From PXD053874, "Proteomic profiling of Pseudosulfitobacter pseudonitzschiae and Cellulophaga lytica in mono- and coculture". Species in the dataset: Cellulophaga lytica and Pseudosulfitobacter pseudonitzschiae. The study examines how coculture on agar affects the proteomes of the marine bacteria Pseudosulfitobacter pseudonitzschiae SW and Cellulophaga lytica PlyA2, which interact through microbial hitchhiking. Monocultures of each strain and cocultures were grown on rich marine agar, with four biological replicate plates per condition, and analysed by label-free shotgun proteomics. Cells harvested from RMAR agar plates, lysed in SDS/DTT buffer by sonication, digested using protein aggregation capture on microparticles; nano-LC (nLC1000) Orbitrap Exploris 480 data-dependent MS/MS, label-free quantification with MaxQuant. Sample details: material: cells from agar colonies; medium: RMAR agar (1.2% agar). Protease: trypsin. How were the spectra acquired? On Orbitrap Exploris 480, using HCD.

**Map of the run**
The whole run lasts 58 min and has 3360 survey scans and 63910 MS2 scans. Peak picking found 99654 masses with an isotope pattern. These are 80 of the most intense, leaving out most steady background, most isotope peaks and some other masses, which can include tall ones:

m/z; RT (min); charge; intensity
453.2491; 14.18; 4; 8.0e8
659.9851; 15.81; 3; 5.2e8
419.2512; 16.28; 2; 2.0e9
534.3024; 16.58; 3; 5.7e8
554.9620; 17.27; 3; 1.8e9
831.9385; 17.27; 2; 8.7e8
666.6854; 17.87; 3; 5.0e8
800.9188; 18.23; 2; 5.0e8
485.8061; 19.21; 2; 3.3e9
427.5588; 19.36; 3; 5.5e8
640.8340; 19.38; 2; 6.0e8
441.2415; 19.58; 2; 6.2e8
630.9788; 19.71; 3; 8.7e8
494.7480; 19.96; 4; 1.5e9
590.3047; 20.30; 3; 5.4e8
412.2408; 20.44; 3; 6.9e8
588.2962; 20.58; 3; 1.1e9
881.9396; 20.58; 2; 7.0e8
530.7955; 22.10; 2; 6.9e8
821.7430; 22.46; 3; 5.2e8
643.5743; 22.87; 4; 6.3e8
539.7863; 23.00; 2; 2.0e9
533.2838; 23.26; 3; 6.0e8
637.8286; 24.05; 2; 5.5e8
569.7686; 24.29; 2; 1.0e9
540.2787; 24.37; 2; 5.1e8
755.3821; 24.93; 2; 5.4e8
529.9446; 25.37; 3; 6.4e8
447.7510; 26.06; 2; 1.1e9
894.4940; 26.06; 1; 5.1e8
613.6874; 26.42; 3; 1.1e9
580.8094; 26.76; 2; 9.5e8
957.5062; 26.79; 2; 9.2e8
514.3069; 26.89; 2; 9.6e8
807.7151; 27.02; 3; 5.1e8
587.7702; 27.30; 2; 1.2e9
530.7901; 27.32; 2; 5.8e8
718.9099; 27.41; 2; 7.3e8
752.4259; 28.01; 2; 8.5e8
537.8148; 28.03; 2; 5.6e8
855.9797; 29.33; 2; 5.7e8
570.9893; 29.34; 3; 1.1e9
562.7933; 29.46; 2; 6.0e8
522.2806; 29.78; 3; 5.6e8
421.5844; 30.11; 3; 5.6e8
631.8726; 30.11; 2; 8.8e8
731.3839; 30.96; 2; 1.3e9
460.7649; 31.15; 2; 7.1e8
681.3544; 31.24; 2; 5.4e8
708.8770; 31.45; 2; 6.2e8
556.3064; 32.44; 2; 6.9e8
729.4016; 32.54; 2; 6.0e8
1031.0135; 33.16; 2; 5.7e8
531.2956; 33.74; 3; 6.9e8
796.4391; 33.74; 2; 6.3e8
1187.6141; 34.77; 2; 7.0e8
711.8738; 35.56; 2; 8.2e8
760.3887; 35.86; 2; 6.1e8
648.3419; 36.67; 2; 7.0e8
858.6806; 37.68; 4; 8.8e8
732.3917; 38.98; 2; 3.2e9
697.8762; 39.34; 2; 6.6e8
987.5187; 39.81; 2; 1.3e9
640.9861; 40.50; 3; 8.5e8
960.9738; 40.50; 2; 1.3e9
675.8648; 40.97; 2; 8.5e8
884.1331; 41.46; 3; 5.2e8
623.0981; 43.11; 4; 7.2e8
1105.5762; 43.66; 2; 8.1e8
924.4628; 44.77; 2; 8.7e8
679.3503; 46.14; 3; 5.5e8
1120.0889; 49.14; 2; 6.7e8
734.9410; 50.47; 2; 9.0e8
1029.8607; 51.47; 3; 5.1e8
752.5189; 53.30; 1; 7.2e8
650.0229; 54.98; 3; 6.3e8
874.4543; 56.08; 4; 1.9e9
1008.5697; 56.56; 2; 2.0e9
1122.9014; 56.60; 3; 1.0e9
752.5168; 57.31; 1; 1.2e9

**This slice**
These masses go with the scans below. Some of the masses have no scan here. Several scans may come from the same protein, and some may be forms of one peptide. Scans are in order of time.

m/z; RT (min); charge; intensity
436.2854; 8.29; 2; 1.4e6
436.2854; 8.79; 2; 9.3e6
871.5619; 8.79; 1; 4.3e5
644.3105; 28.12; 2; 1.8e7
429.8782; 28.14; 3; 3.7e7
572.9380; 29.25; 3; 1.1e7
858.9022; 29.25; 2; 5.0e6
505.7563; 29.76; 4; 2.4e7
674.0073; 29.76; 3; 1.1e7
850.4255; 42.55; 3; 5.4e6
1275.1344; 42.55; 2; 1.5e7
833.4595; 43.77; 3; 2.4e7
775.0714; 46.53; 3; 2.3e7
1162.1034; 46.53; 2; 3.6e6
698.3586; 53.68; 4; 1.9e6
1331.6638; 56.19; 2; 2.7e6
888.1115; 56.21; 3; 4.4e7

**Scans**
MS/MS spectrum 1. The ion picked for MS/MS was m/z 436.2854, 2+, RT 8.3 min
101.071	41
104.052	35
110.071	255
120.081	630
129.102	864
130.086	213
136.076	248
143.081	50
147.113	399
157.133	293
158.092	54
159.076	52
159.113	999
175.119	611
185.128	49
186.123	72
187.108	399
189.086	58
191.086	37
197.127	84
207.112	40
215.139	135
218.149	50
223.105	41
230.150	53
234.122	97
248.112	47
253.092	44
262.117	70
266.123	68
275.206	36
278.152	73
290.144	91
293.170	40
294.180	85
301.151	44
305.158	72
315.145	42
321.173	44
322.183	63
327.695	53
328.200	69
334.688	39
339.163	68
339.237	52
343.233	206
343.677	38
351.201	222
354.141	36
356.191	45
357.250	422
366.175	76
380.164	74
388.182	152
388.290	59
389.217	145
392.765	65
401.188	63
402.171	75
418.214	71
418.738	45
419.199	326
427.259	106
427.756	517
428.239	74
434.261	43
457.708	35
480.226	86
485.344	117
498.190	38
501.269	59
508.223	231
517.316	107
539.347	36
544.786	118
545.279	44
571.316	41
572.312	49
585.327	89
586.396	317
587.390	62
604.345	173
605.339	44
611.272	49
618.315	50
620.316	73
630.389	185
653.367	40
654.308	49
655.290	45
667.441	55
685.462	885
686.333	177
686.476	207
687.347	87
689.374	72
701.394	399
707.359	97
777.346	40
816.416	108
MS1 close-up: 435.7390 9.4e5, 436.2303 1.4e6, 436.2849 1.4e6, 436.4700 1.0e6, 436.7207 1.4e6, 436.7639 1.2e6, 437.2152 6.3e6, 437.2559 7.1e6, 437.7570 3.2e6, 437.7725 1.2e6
Interpreted peaks:
* 147.11 = y1 +K
* 357.25 = y3 +PI
* 485.34 = y4 +K
* 586.40 = y5 +T
* 685.46 = y6 +V
* 343.23 = y6²⁺
* 392.77 = y7²⁺ +V
* 187.11 = b2 +SV
* 129.10 = y1-H2O
* 130.09 = y1-NH3
* 339.24 = y3-H2O
* 159.11 = a2
Suggested sequence: SVVTKPIK [0.99]

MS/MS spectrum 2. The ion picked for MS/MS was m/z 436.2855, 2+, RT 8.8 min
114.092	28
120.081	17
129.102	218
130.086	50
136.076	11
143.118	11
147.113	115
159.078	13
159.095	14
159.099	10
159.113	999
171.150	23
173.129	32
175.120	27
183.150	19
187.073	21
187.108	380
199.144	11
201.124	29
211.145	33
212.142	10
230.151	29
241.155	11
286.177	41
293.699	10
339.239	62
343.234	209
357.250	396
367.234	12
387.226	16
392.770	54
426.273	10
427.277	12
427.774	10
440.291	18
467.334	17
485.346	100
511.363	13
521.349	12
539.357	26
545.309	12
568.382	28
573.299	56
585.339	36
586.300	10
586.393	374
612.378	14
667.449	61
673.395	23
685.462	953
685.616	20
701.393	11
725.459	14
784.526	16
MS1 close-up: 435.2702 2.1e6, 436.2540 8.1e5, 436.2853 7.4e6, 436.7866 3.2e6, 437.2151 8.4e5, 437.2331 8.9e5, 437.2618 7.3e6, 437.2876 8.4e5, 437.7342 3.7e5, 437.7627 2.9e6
Same precursor as scan 1. Recurring here: scan 1's b2, y1, y3, y4, y5, y6, y6²⁺ and y7²⁺.
Interpreted peaks:
* 147.11 = y1 +K
* 357.25 = y3 +PI
* 485.35 = y4 +K
* 586.39 = y5 +T
* 293.70 = y5²⁺
* 685.46 = y6 +V
* 343.23 = y6²⁺
* 784.53 = y7 +V
* 392.77 = y7²⁺
* 187.11 = b2 +SV
* 286.18 = b3 +V
* 387.23 = b4 +T
* 612.38 = b6 +KP
* 725.46 = b7 +I
* 129.10 = y1-H2O
* 130.09 = y1-NH3
* 339.24 = y3-H2O
* 467.33 = y4-H2O
* 568.38 = y5-H2O
* 667.45 = y6-H2O
* 159.11 = a2
* 427.28 = p-H2O²⁺
* 427.77 = p-NH3²⁺
* 171.15 = internal-VV-CO
* 173.13 = internal-VT-CO
* 183.15 = internal-PI-CO
* 199.14 = internal-VV
* 201.12 = internal-VT
* 211.15 = internal-PI
* 230.15 = internal-TK
* 426.27 = internal-VTKP
Suggested sequence: SVVTKPIK [0.99]

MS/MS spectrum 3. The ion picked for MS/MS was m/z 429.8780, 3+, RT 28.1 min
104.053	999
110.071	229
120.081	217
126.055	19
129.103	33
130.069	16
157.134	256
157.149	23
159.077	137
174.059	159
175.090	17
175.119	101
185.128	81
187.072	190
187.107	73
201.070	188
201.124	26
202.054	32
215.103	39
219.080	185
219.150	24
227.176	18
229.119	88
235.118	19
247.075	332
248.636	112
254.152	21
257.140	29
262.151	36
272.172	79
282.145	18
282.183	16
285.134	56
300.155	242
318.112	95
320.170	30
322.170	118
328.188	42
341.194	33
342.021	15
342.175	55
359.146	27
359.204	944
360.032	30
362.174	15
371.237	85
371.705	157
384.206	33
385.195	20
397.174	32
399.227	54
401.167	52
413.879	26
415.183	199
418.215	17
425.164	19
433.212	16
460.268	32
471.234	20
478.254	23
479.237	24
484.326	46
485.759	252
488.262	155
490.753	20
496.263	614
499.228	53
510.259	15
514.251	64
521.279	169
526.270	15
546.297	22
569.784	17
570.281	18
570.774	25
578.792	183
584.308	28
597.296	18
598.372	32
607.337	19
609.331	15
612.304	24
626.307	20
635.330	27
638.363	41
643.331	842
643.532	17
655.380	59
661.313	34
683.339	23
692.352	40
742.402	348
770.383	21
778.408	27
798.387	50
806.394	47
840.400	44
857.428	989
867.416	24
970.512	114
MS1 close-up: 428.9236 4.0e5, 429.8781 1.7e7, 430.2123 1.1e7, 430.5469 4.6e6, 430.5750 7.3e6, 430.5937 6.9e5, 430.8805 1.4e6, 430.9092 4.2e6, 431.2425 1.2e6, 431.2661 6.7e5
Interpreted peaks:
* 175.12 = y1 +R
* 262.15 = y2 +S
* 359.20 = y3 +P
* 496.26 = y4 +H
* 248.64 = y4²⁺
* 643.33 = y5 +F
* 322.17 = y5²⁺
* 742.40 = y6 +V
* 371.71 = y6²⁺
* 857.43 = y7 +D
* 970.51 = y8 +I
* 485.76 = y8²⁺
* 521.28 = y9²⁺ +A
* 578.79 = y10²⁺ +D
* 247.08 = b2 +MD
* 318.11 = b3 +A
* 341.19 = y3-H2O
* 342.18 = y3-NH3
* 478.25 = y4-H2O
* 479.24 = y4-NH3
* 626.31 = y5-NH3
* 840.40 = y7-NH3
* 569.78 = y10-H2O²⁺
* 570.28 = y10-NH3²⁺
* 219.08 = a2
* 157.13 = internal-AI-CO
* 159.08 = internal-DA-CO
* 185.13 = internal-AI
* 187.07 = internal-DA
* 187.11 = internal-DV-CO
* 201.12 = internal-ID-CO
* 215.10 = internal-DV
* 229.12 = internal-ID
* 235.12 = internal-HP
* 257.14 = internal-FH-CO
* 285.13 = internal-FH
* 300.16 = internal-DAI
* 328.19 = internal-IDV
* 362.17 = internal-DVF
* 384.21 = internal-VFH
* 399.23 = internal-AIDV
* 415.18 = internal-DAID
* 499.23 = internal-DVFH
* 104.05 = Imm-M
* 110.07 = Imm-H
* 120.08 = Imm-F
Suggested sequence: MDAIDVFHPSR [0.99]
Apparently also in the isolation window: RYPAFGNLVPR (3+, m/z 430.58): y2 272.17, b2 320.17, y4 484.33, b4 488.26, y5 598.37, b5 635.33, b6 692.35, b7 806.39

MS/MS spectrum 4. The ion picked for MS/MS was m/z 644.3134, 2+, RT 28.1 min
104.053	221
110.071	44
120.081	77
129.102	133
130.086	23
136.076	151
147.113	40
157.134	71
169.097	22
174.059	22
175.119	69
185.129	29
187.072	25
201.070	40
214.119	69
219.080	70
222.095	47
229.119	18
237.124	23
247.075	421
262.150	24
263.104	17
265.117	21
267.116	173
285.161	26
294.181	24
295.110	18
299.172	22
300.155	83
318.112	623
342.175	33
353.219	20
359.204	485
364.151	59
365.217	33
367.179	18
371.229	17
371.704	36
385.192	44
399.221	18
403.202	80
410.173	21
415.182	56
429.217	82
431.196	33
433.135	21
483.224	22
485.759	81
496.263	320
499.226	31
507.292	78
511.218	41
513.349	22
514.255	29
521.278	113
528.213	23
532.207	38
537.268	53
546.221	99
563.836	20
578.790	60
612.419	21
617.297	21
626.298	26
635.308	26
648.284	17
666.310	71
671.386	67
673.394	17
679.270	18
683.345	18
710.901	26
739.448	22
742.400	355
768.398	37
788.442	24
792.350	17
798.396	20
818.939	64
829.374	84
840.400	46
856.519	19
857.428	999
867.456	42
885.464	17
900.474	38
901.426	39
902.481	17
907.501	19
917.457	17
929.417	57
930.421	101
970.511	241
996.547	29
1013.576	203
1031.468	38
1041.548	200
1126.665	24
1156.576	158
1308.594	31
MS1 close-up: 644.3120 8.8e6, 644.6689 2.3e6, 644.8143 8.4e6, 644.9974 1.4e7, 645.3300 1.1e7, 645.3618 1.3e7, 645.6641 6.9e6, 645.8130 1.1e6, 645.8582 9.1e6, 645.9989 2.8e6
The same neutral mass as scan 3, at another charge and at about the same time. Recurring here: scan 3's y4, y6, y6²⁺, y7, y8, y8²⁺, y9²⁺ and y10²⁺.
Interpreted peaks:
* 175.12 = y1 +R
* 262.15 = y2 +S
* 359.20 = y3 +P
* 496.26 = y4 +H
* 742.40 = y6 +VF
* 371.70 = y6²⁺
* 857.43 = y7 +D
* 429.22 = y7²⁺
* 970.51 = y8 +I
* 485.76 = y8²⁺
* 1041.55 = y9 +A
* 521.28 = y9²⁺
* 1156.58 = y10 +D
* 578.79 = y10²⁺
* 247.08 = b2 +MD
* 318.11 = b3 +A
* 431.20 = b4 +I
* 546.22 = b5 +D
* 929.42 = b8 +VFH
* 342.18 = y3-NH3
* 840.40 = y7-NH3
* 528.21 = b5-H2O
* 219.08 = a2
* 403.20 = a4
* 901.43 = a8
* 635.31 = p-H2O²⁺
* 157.13 = internal-AI-CO
* 185.13 = internal-AI
* 187.07 = internal-DA
* 229.12 = internal-ID
* 300.16 = internal-DAI
* 399.22 = internal-AIDV
* 415.18 = internal-DAID
* 104.05 = Imm-M
* 110.07 = Imm-H
* 120.08 = Imm-F
Suggested sequence: MDAIDVFHPSR [0.99]
Apparently also in the isolation window: VNALKVNYTTYEGDAFK (3+, m/z 645.00): y1 147.11, b2 214.12, y2 294.18, y3 365.22, y5 537.27, y6 666.31, b7 739.45, y7 829.37, y8 930.42, y9 1031.47

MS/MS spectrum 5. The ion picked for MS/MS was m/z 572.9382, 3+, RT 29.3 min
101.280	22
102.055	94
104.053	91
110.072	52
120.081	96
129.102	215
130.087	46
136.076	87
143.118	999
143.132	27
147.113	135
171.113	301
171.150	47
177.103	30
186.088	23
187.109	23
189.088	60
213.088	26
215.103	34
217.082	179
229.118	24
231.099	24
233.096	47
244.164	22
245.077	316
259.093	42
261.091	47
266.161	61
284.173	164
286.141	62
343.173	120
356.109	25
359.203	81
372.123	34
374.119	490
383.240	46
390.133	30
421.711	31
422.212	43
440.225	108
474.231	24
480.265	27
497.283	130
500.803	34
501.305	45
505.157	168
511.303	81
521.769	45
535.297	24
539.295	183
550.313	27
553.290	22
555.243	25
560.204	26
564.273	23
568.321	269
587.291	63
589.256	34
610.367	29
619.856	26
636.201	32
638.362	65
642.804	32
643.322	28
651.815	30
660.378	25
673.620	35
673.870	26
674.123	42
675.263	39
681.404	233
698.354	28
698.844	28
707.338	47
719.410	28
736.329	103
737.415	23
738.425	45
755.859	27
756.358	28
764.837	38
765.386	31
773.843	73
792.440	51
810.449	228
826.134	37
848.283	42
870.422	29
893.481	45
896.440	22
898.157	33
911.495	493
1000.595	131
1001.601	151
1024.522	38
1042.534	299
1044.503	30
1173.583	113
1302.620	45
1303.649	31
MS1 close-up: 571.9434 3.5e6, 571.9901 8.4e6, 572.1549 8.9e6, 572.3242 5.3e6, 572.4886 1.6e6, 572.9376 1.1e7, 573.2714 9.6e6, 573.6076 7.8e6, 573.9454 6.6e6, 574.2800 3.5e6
Interpreted peaks:
* 147.11 = y1 +K
* 284.17 = y2 +H
* 383.24 = y3 +V
* 497.28 = y4 +N
* 568.32 = y5 +A
* 681.40 = y6 +I
* 810.45 = y7 +E
* 911.50 = y8 +T
* 1042.53 = y9 +M
* 521.77 = y9²⁺
* 1173.58 = y10 +M
* 587.29 = y10²⁺
* 1302.62 = y11 +E
* 651.82 = y11²⁺
* 773.84 = y13²⁺ +DE
* 171.11 = b2 +AV
* 286.14 = b3 +D
* 675.26 = b6 +EEM
* 129.10 = y1-H2O
* 130.09 = y1-NH3
* 266.16 = y2-H2O
* 792.44 = y7-H2O
* 893.48 = y8-H2O
* 1024.52 = y9-H2O
* 642.80 = y11-H2O²⁺
* 707.34 = y12-H2O²⁺
* 764.84 = y13-H2O²⁺
* 143.12 = a2
* 186.09 = internal-AN
* 187.11 = internal-VD-CO
* 213.09 = internal-TE-H2O
* 215.10 = internal-VD
* 217.08 = internal-DE-CO
* 231.10 = internal-TE
* 233.10 = internal-MT
* 245.08 = internal-DE
* 259.09 = internal-EE
* 261.09 = internal-EM
* 356.11 = internal-DEE-H2O
* 372.12 = internal-EEM-H2O
* 374.12 = internal-DEE
* 390.13 = internal-EEM
* 422.21 = internal-ANVH
* 505.16 = internal-DEEM
* 102.06 = Imm-E
* 104.05 = Imm-M
* 110.07 = Imm-H
Suggested sequence: AVDEEMMTEIANVHK [0.99]

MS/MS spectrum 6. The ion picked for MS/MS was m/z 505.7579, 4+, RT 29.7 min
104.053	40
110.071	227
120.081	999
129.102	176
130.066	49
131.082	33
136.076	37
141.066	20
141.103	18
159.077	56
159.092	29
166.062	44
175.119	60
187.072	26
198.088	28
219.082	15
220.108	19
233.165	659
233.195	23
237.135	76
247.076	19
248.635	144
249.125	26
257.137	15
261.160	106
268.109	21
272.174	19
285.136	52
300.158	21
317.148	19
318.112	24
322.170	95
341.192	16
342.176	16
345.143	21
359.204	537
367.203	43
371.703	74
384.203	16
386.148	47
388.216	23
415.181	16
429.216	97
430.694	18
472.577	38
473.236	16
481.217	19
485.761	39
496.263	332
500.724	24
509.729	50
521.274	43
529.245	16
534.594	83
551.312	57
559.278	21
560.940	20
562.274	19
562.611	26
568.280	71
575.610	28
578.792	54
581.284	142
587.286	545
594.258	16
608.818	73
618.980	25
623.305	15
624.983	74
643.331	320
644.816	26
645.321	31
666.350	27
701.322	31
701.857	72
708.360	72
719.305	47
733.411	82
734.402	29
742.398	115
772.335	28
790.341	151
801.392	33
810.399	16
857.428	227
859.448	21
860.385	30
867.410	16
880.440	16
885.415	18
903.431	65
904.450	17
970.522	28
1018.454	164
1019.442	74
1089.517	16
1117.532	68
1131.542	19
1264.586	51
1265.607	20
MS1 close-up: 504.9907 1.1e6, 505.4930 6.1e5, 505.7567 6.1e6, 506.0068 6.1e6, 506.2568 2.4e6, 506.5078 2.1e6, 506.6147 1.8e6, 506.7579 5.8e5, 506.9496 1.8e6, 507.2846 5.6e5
Against scan 4, the neutral mass is about 732.39 Da heavier. The peaks in common include that scan's y6, y6²⁺, y7, y7²⁺, y8, y8²⁺, y9²⁺ and y10²⁺.
Interpreted peaks:
* 175.12 = y1 +R
* 359.20 = y3 +PS
* 496.26 = y4 +H
* 248.64 = y4²⁺
* 643.33 = y5 +F
* 322.17 = y5²⁺
* 742.40 = y6 +V
* 371.70 = y6²⁺
* 857.43 = y7 +D
* 429.22 = y7²⁺
* 970.52 = y8 +I
* 485.76 = y8²⁺
* 521.27 = y9²⁺ +A
* 578.79 = y10²⁺ +D
* 708.36 = y12²⁺ +KM
* 472.58 = y12³⁺
* 801.39 = y14²⁺ +GE
* 534.59 = y14³⁺
* 568.28 = y15³⁺ +T
* 587.29 = y16³⁺ +G
* 624.98 = y17³⁺ +I
* 261.16 = b2 +FI
* 367.20 = b7²⁺
* 341.19 = y3-H2O
* 342.18 = y3-NH3
* 233.17 = a2
* 131.08 = internal-GT-CO
* 141.07 = internal-GT-H2O
* 159.08 = internal-GT
* 187.07 = internal-GE
* 219.08 = internal-MD-CO
* 247.08 = internal-MD
* 285.14 = internal-FH
* 300.16 = internal-DAI
* 318.11 = internal-MDA
* 345.14 = internal-GTGE
* 384.20 = internal-VFH
* 415.18 = internal-DAID
* 104.05 = Imm-M
* 110.07 = Imm-H
* 120.08 = Imm-F
Suggested sequence: FIGTGEKMDAIDVFHPSR [0.99]

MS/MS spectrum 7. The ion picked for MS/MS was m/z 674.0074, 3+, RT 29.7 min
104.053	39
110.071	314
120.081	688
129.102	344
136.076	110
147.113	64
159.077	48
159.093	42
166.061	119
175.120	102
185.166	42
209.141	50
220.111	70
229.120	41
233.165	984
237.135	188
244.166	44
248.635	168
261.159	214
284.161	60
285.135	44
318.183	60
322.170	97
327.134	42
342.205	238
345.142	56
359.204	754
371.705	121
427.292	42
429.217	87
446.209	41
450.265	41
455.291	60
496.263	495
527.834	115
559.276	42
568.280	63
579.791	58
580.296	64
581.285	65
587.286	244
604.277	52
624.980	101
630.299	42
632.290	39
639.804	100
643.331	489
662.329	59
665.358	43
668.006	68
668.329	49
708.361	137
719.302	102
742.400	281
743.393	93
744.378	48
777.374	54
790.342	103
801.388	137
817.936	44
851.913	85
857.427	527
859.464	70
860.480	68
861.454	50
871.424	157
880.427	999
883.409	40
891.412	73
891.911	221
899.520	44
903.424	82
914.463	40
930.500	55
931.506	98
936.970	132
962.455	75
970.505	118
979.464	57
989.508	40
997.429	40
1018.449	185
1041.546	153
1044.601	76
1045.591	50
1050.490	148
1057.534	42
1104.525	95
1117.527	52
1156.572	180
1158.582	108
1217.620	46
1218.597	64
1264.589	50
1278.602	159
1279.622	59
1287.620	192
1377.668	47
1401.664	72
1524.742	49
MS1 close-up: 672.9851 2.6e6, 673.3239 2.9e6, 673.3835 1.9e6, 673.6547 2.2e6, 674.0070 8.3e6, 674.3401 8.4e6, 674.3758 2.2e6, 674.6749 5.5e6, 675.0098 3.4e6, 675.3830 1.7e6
The same neutral mass as scan 6, in a different charge state and at about the same time. Shared peaks include that scan's y6²⁺, y7, y7²⁺, y8, y12²⁺, y14²⁺, y15³⁺ and y17³⁺.
Interpreted peaks:
* 175.12 = y1 +R
* 359.20 = y3 +PS
* 496.26 = y4 +H
* 248.64 = y4²⁺
* 643.33 = y5 +F
* 322.17 = y5²⁺
* 742.40 = y6 +V
* 371.71 = y6²⁺
* 857.43 = y7 +D
* 429.22 = y7²⁺
* 970.51 = y8 +I
* 1041.55 = y9 +A
* 1156.57 = y10 +D
* 1287.62 = y11 +M
* 708.36 = y12²⁺ +K
* 801.39 = y14²⁺ +GE
* 851.91 = y15²⁺ +T
* 568.28 = y15³⁺
* 880.43 = y16²⁺ +G
* 936.97 = y17²⁺ +I
* 624.98 = y17³⁺
* 261.16 = b2 +FI
* 318.18 = b3 +G
* 979.46 = b9
* 1050.49 = b10 +A
* 1278.60 = b12 +ID
* 639.80 = b12²⁺
* 1377.67 = b13 +V
* 1524.74 = b14 +F
* 587.29 = b6-H2O
* 871.42 = b16-NH3²⁺
* 233.17 = a2
* 668.01 = p-H2O³⁺
* 668.33 = p-NH3³⁺
* 159.08 = internal-GT
* 229.12 = internal-ID
* 285.14 = internal-FH
* 345.14 = internal-GTGE
* 446.21 = internal-GEKM
* 104.05 = Imm-M
* 110.07 = Imm-H
* 120.08 = Imm-F
Suggested sequence: FIGTGEKMDAIDVFHPSR [0.99]

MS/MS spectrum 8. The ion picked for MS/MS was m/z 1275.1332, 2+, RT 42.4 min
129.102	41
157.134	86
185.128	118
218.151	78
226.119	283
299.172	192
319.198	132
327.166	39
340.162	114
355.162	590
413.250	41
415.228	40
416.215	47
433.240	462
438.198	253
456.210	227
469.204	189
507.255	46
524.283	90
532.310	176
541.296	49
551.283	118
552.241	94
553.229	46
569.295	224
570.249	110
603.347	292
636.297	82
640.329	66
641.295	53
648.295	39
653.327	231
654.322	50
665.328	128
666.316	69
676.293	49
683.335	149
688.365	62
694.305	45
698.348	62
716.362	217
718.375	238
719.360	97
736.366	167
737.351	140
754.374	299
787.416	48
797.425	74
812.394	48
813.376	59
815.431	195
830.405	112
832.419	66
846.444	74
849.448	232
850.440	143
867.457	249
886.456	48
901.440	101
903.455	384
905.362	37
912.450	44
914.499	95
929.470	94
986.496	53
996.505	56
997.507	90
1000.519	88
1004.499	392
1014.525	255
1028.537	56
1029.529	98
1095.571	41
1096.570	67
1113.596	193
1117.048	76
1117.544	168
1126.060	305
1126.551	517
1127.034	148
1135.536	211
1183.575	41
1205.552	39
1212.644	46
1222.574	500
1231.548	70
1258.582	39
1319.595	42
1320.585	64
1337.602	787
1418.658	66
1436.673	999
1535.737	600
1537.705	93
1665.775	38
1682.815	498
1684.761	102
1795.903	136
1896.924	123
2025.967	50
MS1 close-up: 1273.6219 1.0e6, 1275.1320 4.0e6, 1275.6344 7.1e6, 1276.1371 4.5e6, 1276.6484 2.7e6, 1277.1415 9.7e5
Interpreted peaks:
* 218.15 = y2 +AK
* 319.20 = y3 +T
* 433.24 = y4 +N
* 532.31 = y5 +V
* 603.35 = y6 +A
* 718.38 = y7 +D
* 903.46 = y9 +GQ
* 1004.50 = y10 +T
* 1135.54 = y11 +M
* 1222.57 = y12 +S
* 1337.60 = y13 +D
* 1436.67 = y14 +V
* 1535.74 = y15 +V
* 1682.82 = y16 +F
* 1795.90 = y17 +L
* 1896.92 = y18 +T
* 2025.97 = y19 +E
* 1126.06 = y21²⁺ +PQ
* 185.13 = b2 +AI
* 299.17 = b3 +N
* 524.28 = b5 +PQ
* 653.33 = b6 +E
* 754.37 = b7 +T
* 867.46 = b8 +L
* 1014.53 = b9 +F
* 1113.60 = b10 +V
* 129.10 = y1-H2O
* 415.23 = y4-H2O
* 416.22 = y4-NH3
* 986.50 = y10-H2O
* 1117.54 = y11-H2O
* 1205.55 = y12-NH3
* 1319.60 = y13-H2O
* 1320.59 = y13-NH3
* 1418.66 = y14-H2O
* 1665.78 = y16-NH3
* 1117.05 = y21-H2O²⁺
* 507.26 = b5-NH3
* 636.30 = b6-NH3
* 736.37 = b7-H2O
* 737.35 = b7-NH3
* 849.45 = b8-H2O
* 850.44 = b8-NH3
* 997.51 = b9-NH3
* 1096.57 = b10-NH3
* 157.13 = a2
* 226.12 = internal-PQ
* 340.16 = internal-NPQ
* 355.16 = internal-PQE
* 456.21 = internal-PQET
* 469.20 = internal-NPQE
* 569.30 = internal-PQETL
* 716.36 = internal-PQETLF
Suggested sequence: AINPQETLFVVDSMTGQDAVNTAK [0.99]

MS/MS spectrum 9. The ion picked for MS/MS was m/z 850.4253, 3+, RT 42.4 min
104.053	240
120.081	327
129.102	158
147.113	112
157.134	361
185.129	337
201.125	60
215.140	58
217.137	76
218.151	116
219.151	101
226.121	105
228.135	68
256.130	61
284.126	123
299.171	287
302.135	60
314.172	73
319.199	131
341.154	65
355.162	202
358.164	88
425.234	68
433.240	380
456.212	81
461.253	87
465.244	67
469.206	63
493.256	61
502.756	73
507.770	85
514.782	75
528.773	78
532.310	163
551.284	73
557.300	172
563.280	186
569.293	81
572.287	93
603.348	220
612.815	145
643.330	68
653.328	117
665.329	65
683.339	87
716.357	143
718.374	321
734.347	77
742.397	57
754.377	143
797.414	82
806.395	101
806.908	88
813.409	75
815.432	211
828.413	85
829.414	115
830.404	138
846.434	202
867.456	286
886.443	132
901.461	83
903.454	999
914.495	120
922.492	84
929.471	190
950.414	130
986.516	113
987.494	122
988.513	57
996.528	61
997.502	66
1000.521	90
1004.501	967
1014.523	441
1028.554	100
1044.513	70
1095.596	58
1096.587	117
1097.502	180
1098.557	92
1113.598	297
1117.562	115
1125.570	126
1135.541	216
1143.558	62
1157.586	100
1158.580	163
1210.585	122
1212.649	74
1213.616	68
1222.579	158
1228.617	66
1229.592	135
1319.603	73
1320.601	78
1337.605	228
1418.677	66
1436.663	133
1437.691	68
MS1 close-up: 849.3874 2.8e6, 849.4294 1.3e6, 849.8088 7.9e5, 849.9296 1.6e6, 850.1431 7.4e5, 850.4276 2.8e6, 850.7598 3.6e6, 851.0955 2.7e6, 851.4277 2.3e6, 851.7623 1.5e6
Same neutral mass as scan 8, in a different charge state and at about the same time. Shared peaks include scan 8's y6, y7, y9, y10, y11, y12, y13 and y14.
Interpreted peaks:
* 147.11 = y1 +K
* 218.15 = y2 +A
* 319.20 = y3 +T
* 433.24 = y4 +N
* 532.31 = y5 +V
* 603.35 = y6 +A
* 718.37 = y7 +D
* 846.43 = y8 +Q
* 903.45 = y9 +G
* 1004.50 = y10 +T
* 502.76 = y10²⁺
* 1135.54 = y11 +M
* 1222.58 = y12 +S
* 1337.61 = y13 +D
* 1436.66 = y14 +V
* 185.13 = b2 +AI
* 299.17 = b3 +N
* 653.33 = b6 +PQE
* 754.38 = b7 +T
* 867.46 = b8 +L
* 1014.52 = b9 +F
* 1113.60 = b10 +V
* 129.10 = y1-H2O
* 201.13 = y2-NH3
* 828.41 = y8-H2O
* 829.41 = y8-NH3
* 1319.60 = y13-H2O
* 1418.68 = y14-H2O
* 996.53 = b9-H2O
* 997.50 = b9-NH3
* 1095.60 = b10-H2O
* 157.13 = a2
* 215.14 = internal-TL
* 226.12 = internal-PQ
* 228.14 = internal-IN
* 284.13 = internal-VDS-H2O
* 302.14 = internal-VDS
* 314.17 = internal-VVD
* 355.16 = internal-PQE
* 456.21 = internal-PQET
* 469.21 = internal-NPQE
* 569.29 = internal-PQETL
* 104.05 = Imm-M
* 120.08 = Imm-F
* 1320.60 = y13-H2O isotope
Suggested sequence: AINPQETLFVVDSMTGQDAVNTAK [0.99]

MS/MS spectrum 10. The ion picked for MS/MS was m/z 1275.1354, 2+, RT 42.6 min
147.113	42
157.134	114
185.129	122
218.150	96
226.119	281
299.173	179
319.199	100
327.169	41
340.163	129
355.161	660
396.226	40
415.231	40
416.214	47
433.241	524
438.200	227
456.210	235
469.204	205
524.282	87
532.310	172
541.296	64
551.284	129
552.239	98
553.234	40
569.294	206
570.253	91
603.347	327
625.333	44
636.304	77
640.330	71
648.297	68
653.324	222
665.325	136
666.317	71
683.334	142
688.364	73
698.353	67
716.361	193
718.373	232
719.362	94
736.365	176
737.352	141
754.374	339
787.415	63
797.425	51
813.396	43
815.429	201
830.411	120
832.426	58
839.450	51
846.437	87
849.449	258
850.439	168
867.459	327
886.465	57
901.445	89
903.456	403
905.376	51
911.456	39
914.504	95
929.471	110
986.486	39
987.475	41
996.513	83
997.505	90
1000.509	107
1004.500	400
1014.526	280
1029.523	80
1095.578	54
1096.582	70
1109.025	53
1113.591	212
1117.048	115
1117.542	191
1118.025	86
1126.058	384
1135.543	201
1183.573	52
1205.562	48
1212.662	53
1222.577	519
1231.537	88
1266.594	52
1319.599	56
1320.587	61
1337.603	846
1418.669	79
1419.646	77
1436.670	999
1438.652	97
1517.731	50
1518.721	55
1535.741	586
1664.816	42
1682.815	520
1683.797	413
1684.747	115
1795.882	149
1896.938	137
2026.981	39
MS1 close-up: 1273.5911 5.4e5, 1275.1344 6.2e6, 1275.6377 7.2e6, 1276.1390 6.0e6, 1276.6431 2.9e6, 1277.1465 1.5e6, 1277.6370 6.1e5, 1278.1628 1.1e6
Same neutral mass as scan 9, at another charge and at about the same time. The peaks in common include scan 9's y7, y8, y9, y10, y11, y12, y13 and y14.
Interpreted peaks:
* 147.11 = y1 +K
* 218.15 = y2 +A
* 319.20 = y3 +T
* 433.24 = y4 +N
* 532.31 = y5 +V
* 603.35 = y6 +A
* 718.37 = y7 +D
* 846.44 = y8 +Q
* 903.46 = y9 +G
* 1004.50 = y10 +T
* 1135.54 = y11 +M
* 1222.58 = y12 +S
* 1337.60 = y13 +D
* 1436.67 = y14 +V
* 1535.74 = y15 +V
* 1682.82 = y16 +F
* 1795.88 = y17 +L
* 1896.94 = y18 +T
* 1126.06 = y21²⁺ +PQE
* 185.13 = b2 +AI
* 299.17 = b3 +N
* 396.23 = b4 +P
* 524.28 = b5 +Q
* 653.32 = b6 +E
* 754.37 = b7 +T
* 867.46 = b8 +L
* 1014.53 = b9 +F
* 1113.59 = b10 +V
* 1212.66 = b11 +V
* 415.23 = y4-H2O
* 416.21 = y4-NH3
* 986.49 = y10-H2O
* 987.48 = y10-NH3
* 1117.54 = y11-H2O
* 1319.60 = y13-H2O
* 1320.59 = y13-NH3
* 1418.67 = y14-H2O
* 1419.65 = y14-NH3
* 1517.73 = y15-H2O
* 1518.72 = y15-NH3
* 1117.05 = y21-H2O²⁺
* 636.30 = b6-NH3
* 736.37 = b7-H2O
* 737.35 = b7-NH3
* 849.45 = b8-H2O
* 850.44 = b8-NH3
* 996.51 = b9-H2O
* 997.51 = b9-NH3
* 1095.58 = b10-H2O
* 157.13 = a2
* 625.33 = a6
* 226.12 = internal-PQ
* 340.16 = internal-NPQ
* 355.16 = internal-PQE
* 456.21 = internal-PQET
* 469.20 = internal-NPQE
* 569.29 = internal-PQETL
* 716.36 = internal-PQETLF
* 1096.58 = b10-H2O isotope
Suggested sequence: AINPQETLFVVDSMTGQDAVNTAK [0.99]

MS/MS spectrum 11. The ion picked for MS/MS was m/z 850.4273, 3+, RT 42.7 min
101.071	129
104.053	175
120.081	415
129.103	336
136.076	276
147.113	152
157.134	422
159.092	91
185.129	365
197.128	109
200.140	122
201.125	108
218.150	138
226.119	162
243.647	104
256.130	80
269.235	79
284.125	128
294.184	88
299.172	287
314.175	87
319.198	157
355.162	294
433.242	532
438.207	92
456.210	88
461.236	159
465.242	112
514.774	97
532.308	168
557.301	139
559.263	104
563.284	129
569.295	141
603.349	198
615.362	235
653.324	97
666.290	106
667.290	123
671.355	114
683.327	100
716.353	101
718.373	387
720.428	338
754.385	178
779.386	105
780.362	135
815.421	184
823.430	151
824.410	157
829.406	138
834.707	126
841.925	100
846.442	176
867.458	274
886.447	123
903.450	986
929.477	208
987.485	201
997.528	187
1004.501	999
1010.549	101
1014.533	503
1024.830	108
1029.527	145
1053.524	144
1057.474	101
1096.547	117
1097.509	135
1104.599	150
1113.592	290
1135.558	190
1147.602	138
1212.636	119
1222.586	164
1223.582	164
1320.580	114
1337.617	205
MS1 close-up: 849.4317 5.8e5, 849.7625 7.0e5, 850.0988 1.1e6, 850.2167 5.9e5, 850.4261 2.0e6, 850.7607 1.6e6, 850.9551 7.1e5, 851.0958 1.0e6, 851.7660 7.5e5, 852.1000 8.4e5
Same neutral mass as scan 10, in a different charge state and at about the same time. The peaks in common include scan 10's y6, y7, y8, y9, y10, y11, y12 and y13.
Interpreted peaks:
* 147.11 = y1 +K
* 218.15 = y2 +A
* 319.20 = y3 +T
* 433.24 = y4 +N
* 532.31 = y5 +V
* 603.35 = y6 +A
* 718.37 = y7 +D
* 846.44 = y8 +Q
* 903.45 = y9 +G
* 1004.50 = y10 +T
* 1135.56 = y11 +M
* 1222.59 = y12 +S
* 1337.62 = y13 +D
* 185.13 = b2 +AI
* 299.17 = b3 +N
* 653.32 = b6 +PQE
* 754.39 = b7 +T
* 867.46 = b8 +L
* 1014.53 = b9 +F
* 1113.59 = b10 +V
* 129.10 = y1-H2O
* 200.14 = y2-H2O
* 201.13 = y2-NH3
* 829.41 = y8-NH3
* 987.49 = y10-NH3
* 559.26 = y11-H2O²⁺
* 1320.58 = y13-NH3
* 1096.55 = b10-NH3
* 157.13 = a2
* 226.12 = internal-PQ
* 355.16 = internal-PQE
* 456.21 = internal-PQET
* 569.30 = internal-PQETL
* 101.07 = Imm-Q
* 104.05 = Imm-M
* 120.08 = Imm-F
* 1223.58 = y12 isotope
Suggested sequence: AINPQETLFVVDSMTGQDAVNTAK [0.99]

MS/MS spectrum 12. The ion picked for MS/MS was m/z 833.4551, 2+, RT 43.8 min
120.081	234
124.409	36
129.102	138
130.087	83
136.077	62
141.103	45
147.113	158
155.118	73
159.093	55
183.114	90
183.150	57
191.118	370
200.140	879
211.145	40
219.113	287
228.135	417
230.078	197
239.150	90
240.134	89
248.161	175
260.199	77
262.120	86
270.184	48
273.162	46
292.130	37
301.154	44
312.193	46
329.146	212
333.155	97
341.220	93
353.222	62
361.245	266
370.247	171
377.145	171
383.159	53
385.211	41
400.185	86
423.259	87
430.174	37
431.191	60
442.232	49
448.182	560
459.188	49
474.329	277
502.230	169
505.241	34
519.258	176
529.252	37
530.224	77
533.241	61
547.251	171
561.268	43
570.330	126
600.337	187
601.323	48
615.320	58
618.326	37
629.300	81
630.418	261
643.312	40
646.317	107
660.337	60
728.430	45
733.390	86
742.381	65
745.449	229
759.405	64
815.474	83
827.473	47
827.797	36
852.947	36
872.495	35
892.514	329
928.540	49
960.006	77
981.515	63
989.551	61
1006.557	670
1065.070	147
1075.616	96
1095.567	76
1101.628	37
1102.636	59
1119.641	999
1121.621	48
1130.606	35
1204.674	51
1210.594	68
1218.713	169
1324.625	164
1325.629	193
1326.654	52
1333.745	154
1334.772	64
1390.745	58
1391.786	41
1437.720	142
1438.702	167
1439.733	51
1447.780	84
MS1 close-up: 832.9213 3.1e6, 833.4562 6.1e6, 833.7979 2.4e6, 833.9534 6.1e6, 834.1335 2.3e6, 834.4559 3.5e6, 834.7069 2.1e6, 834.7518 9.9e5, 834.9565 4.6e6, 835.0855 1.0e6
Interpreted peaks:
* 147.11 = y1 +K
* 248.16 = y2 +T
* 361.25 = y3 +L
* 474.33 = y4 +I
* 630.42 = y6 +GV
* 745.45 = y7 +D
* 892.51 = y8 +F
* 1006.56 = y9 +N
* 1119.64 = y10 +L
* 1218.71 = y11 +V
* 1333.75 = y12 +D
* 1447.78 = y13 +N
* 219.11 = b2 +AF
* 333.16 = b3 +N
* 448.18 = b4 +D
* 547.25 = b5 +V
* 660.34 = b6 +L
* 129.10 = y1-H2O
* 130.09 = y1-NH3
* 1101.63 = y10-H2O
* 430.17 = b4-H2O
* 530.22 = b5-NH3
* 643.31 = b6-NH3
* 191.12 = a2
* 519.26 = a5
* 200.14 = internal-LN-CO
* 228.14 = internal-LN
* 230.08 = internal-ND
* 262.12 = internal-FN
* 329.15 = internal-NDV
* 377.15 = internal-FND
* 385.21 = internal-DGVI
* 442.23 = internal-NDVL
* 120.08 = Imm-F
Suggested sequence: AFNDVLNFDGVILTK [0.90]
Apparently also in the isolation window: QKLPITIDQAWEFLSKPENLK (3+, m/z 833.46): y2 260.20, b3 370.25, y5 600.34, y6 728.43, y9 1075.62, y11 1390.75

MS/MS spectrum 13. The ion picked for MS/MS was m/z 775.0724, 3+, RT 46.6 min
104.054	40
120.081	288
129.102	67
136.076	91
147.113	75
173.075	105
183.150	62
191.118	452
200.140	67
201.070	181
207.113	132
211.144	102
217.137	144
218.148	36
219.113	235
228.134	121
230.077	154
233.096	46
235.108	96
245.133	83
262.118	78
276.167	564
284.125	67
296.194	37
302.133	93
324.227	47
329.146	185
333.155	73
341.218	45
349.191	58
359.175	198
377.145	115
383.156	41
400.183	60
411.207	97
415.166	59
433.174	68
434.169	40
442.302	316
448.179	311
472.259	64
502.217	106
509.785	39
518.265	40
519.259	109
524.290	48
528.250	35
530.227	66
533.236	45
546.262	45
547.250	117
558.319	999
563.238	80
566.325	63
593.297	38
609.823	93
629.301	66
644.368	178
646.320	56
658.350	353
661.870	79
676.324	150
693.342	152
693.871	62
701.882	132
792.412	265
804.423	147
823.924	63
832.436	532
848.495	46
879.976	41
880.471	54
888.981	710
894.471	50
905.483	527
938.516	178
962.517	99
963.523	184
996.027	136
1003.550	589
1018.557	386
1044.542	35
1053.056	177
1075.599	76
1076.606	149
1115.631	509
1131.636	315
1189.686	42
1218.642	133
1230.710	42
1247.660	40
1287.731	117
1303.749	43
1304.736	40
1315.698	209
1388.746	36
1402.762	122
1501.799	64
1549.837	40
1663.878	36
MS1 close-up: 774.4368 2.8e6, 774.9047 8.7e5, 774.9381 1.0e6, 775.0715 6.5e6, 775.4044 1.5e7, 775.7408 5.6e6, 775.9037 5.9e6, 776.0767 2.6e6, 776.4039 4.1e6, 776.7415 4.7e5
Compared with scan 12, the neutral mass is about 657.30 Da heavier. The peaks in common include scan 12's b2, b3, b4 and b5. Shifted by that mass: that scan's y1 to 804.42 (y7 here), y3 to 1018.56 (y9 here), y4 to 1131.64 (y10 here), y6 to 1287.73 (y12 here), y7 to 1402.76 (y13 here).
Interpreted peaks:
* 276.17 = y2 +TR
* 563.24 = y5 +DGD
* 676.32 = y6 +L
* 804.42 = y7 +K
* 905.48 = y8 +T
* 1018.56 = y9 +L
* 509.79 = y9²⁺
* 1131.64 = y10 +I
* 566.33 = y10²⁺
* 1230.71 = y11 +V
* 1287.73 = y12 +G
* 644.37 = y12²⁺
* 1402.76 = y13 +D
* 701.88 = y13²⁺
* 1549.84 = y14 +F
* 1663.88 = y15 +N
* 832.44 = y15²⁺
* 888.98 = y16²⁺ +L
* 938.52 = y17²⁺ +V
* 996.03 = y18²⁺ +D
* 1053.06 = y19²⁺ +N
* 219.11 = b2 +AF
* 333.16 = b3 +N
* 448.18 = b4 +D
* 547.25 = b5 +V
* 823.92 = y15-NH3²⁺
* 879.98 = y16-H2O²⁺
* 880.47 = y16-NH3²⁺
* 1044.54 = y19-NH3²⁺
* 530.23 = b5-NH3
* 191.12 = a2
* 519.26 = a5
* 200.14 = internal-LN-CO
* 228.13 = internal-LN
* 230.08 = internal-ND
* 262.12 = internal-FN
* 329.15 = internal-NDV
* 377.15 = internal-FND
* 434.17 = internal-NFDG
* 120.08 = Imm-F
Suggested sequence: AFNDVLNFDGVILTKLDGDTR [0.99]

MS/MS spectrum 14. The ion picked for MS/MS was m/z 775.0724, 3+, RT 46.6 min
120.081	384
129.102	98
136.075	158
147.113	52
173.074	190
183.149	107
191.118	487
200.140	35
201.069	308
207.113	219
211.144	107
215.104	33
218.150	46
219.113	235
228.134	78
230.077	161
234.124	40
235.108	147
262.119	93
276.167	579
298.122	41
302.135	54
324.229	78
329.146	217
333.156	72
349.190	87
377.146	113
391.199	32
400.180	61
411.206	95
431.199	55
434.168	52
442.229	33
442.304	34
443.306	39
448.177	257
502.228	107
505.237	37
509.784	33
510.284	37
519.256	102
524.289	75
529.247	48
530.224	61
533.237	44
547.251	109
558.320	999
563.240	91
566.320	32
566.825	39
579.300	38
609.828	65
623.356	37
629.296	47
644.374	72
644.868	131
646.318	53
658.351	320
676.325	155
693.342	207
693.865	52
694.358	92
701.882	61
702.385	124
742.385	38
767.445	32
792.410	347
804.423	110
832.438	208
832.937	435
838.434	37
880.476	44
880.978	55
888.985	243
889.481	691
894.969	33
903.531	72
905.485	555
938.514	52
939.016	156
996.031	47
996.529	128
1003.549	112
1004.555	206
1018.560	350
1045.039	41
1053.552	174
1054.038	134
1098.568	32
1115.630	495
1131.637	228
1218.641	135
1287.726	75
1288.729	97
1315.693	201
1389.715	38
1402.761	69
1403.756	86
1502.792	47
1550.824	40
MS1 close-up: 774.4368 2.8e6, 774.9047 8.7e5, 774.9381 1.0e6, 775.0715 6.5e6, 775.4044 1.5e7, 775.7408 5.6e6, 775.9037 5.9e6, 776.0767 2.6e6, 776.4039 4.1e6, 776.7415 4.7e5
Same precursor as scan 13 and at about the same time. Recurring here: scan 13's y10²⁺, y12, y12²⁺, y13, y13²⁺, y15²⁺, y16²⁺ and y18²⁺.
Interpreted peaks:
* 276.17 = y2 +TR
* 391.20 = y3 +D
* 563.24 = y5 +DG
* 676.33 = y6 +L
* 804.42 = y7 +K
* 905.49 = y8 +T
* 1018.56 = y9 +L
* 509.78 = y9²⁺
* 1131.64 = y10 +I
* 566.32 = y10²⁺
* 1287.73 = y12 +GV
* 644.37 = y12²⁺
* 1402.76 = y13 +D
* 701.88 = y13²⁺
* 832.44 = y15²⁺ +NF
* 888.99 = y16²⁺ +L
* 996.03 = y18²⁺ +DV
* 219.11 = b2 +AF
* 333.16 = b3 +N
* 448.18 = b4 +D
* 547.25 = b5 +V
* 880.98 = b16²⁺
* 938.51 = b17²⁺ +D
* 880.48 = y16-NH3²⁺
* 529.25 = b5-H2O
* 530.22 = b5-NH3
* 191.12 = a2
* 519.26 = a5
* 329.15 = internal-NDV
* 377.15 = internal-FND
* 434.17 = internal-NFDG
* 442.23 = internal-NDVL
* 120.08 = Imm-F
* 510.28 = y9²⁺ isotope
* 566.83 = y10²⁺ isotope
* 1288.73 = y12 isotope
* 1403.76 = y13 isotope
Suggested sequence: AFNDVLNFDGVILTKLDGDTR [0.99]

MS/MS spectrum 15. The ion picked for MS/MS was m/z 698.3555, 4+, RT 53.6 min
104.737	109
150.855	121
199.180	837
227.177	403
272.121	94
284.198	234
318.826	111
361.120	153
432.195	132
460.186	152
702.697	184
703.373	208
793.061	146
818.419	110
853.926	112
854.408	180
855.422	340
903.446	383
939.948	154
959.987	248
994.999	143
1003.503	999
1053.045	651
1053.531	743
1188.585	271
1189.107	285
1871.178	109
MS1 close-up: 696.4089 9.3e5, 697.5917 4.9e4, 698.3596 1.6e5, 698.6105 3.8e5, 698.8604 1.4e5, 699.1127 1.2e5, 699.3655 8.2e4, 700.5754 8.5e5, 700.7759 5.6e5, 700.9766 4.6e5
Interpreted peaks:
* 703.37 = y6
* 903.45 = y15²⁺
* 959.99 = y16²⁺ +L
* 1003.50 = y17²⁺ +S
* 1053.05 = y18²⁺ +V
* 1188.59 = y21²⁺ +GDV
* 855.42 = y23³⁺ +GM
* 227.18 = b2 +IL
* 284.20 = b3 +G
* 995.00 = y17-NH3²⁺
* 199.18 = a2
* 361.12 = internal-GMGD
Suggested sequence: ILGMGDVVSLVERAQEQFDEAEARK [0.90]

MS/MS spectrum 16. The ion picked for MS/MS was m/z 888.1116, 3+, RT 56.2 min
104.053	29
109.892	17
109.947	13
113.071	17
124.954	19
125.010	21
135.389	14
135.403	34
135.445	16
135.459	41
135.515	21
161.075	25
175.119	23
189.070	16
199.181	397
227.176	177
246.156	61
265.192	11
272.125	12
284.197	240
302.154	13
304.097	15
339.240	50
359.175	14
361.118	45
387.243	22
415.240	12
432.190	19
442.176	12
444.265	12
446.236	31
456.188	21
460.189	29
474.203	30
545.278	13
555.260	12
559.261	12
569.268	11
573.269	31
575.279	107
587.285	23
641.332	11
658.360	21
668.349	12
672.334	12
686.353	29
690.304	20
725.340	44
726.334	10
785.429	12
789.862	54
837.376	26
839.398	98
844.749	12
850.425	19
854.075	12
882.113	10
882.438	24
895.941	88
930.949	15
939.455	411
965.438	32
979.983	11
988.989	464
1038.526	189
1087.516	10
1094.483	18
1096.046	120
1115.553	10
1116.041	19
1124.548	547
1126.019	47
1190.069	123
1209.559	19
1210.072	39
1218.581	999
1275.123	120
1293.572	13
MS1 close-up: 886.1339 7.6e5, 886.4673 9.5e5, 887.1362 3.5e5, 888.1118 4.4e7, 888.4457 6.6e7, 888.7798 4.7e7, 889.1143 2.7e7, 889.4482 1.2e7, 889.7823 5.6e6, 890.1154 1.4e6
Compared with scan 15, this peptide measures about 128.08 Da lighter. Recurring here: scan 15's b2 and b3. Shifted by that mass, divided by the ion's charge: that scan's y6 to 575.28 (y5 here), y15²⁺ to 839.40 (y14²⁺ here), y16²⁺ to 895.94 (y15²⁺ here), y17²⁺ to 939.46 (y16²⁺ here), y18²⁺ to 988.99 (y17²⁺ here).
Interpreted peaks:
* 175.12 = y1 +R
* 246.16 = y2 +A
* 446.24 = y4 +AE
* 575.28 = y5 +E
* 690.30 = y6 +D
* 837.38 = y7 +F
* 965.44 = y8 +Q
* 1094.48 = y9 +E
* 1293.57 = y11 +AQ
* 725.34 = y12²⁺ +R
* 789.86 = y13²⁺ +E
* 839.40 = y14²⁺ +V
* 895.94 = y15²⁺ +L
* 939.46 = y16²⁺ +S
* 988.99 = y17²⁺ +V
* 1038.53 = y18²⁺ +V
* 1096.05 = y19²⁺ +D
* 1124.55 = y20²⁺ +G
* 1190.07 = y21²⁺ +M
* 1218.58 = y22²⁺ +G
* 1275.12 = y23²⁺ +L
* 227.18 = b2 +IL
* 284.20 = b3 +G
* 415.24 = b4 +M
* 587.29 = b6 +GD
* 686.35 = b7 +V
* 785.43 = b8 +V
* 930.95 = y16-NH3²⁺
* 979.98 = y17-H2O²⁺
* 1087.52 = y19-NH3²⁺
* 1115.55 = y20-H2O²⁺
* 1116.04 = y20-NH3²⁺
* 1210.07 = y22-NH3²⁺
* 668.35 = b7-H2O
* 199.18 = a2
* 387.24 = a4
* 658.36 = a7
* 882.11 = p-H2O³⁺
* 882.44 = p-NH3³⁺
* 161.08 = internal-GM-CO
* 189.07 = internal-GM
* 272.13 = internal-GDV
* 302.15 = internal-LGM
* 304.10 = internal-MGD
* 359.18 = internal-LGMG
* 361.12 = internal-GMGD
* 104.05 = Imm-M
Suggested sequence: ILGMGDVVSLVERAQEQFDEAEAR [0.99]

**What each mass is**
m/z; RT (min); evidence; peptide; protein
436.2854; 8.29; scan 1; SVVTKPIK; ffh
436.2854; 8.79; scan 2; SVVTKPIK; ffh
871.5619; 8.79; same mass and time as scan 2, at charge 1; SVVTKPIK; ffh
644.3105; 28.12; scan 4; MDAIDVFHPSR; ffh
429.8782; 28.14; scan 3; MDAIDVFHPSR; ffh
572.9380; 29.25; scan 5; AVDEEMMTEIANVHK; ffh
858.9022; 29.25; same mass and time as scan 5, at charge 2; AVDEEMMTEIANVHK; ffh
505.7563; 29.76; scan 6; FIGTGEKMDAIDVFHPSR; ffh
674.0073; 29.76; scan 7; FIGTGEKMDAIDVFHPSR; ffh
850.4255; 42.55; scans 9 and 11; AINPQETLFVVDSMTGQDAVNTAK; ffh
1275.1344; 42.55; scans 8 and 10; AINPQETLFVVDSMTGQDAVNTAK; ffh
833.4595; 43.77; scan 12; AFNDVLNFDGVILTK; ffh
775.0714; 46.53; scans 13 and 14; AFNDVLNFDGVILTKLDGDTR; ffh
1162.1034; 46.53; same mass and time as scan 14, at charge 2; AFNDVLNFDGVILTKLDGDTR; ffh
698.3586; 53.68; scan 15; ILGMGDVVSLVERAQEQFDEAEARK; ffh
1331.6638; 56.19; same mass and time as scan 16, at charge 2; ILGMGDVVSLVERAQEQFDEAEAR; ffh
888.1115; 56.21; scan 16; ILGMGDVVSLVERAQEQFDEAEAR; ffh

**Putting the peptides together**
- Scans 1, 2, 3, 4, 5, 6, 7, 8, 9, 10, 11, 12, 13, 14, 15 and 16: 9 peptides of Signal recognition particle protein (ffh, F0RF31). These scans cover residues 195-254, 263-288 and 293-317 of its 446 residues.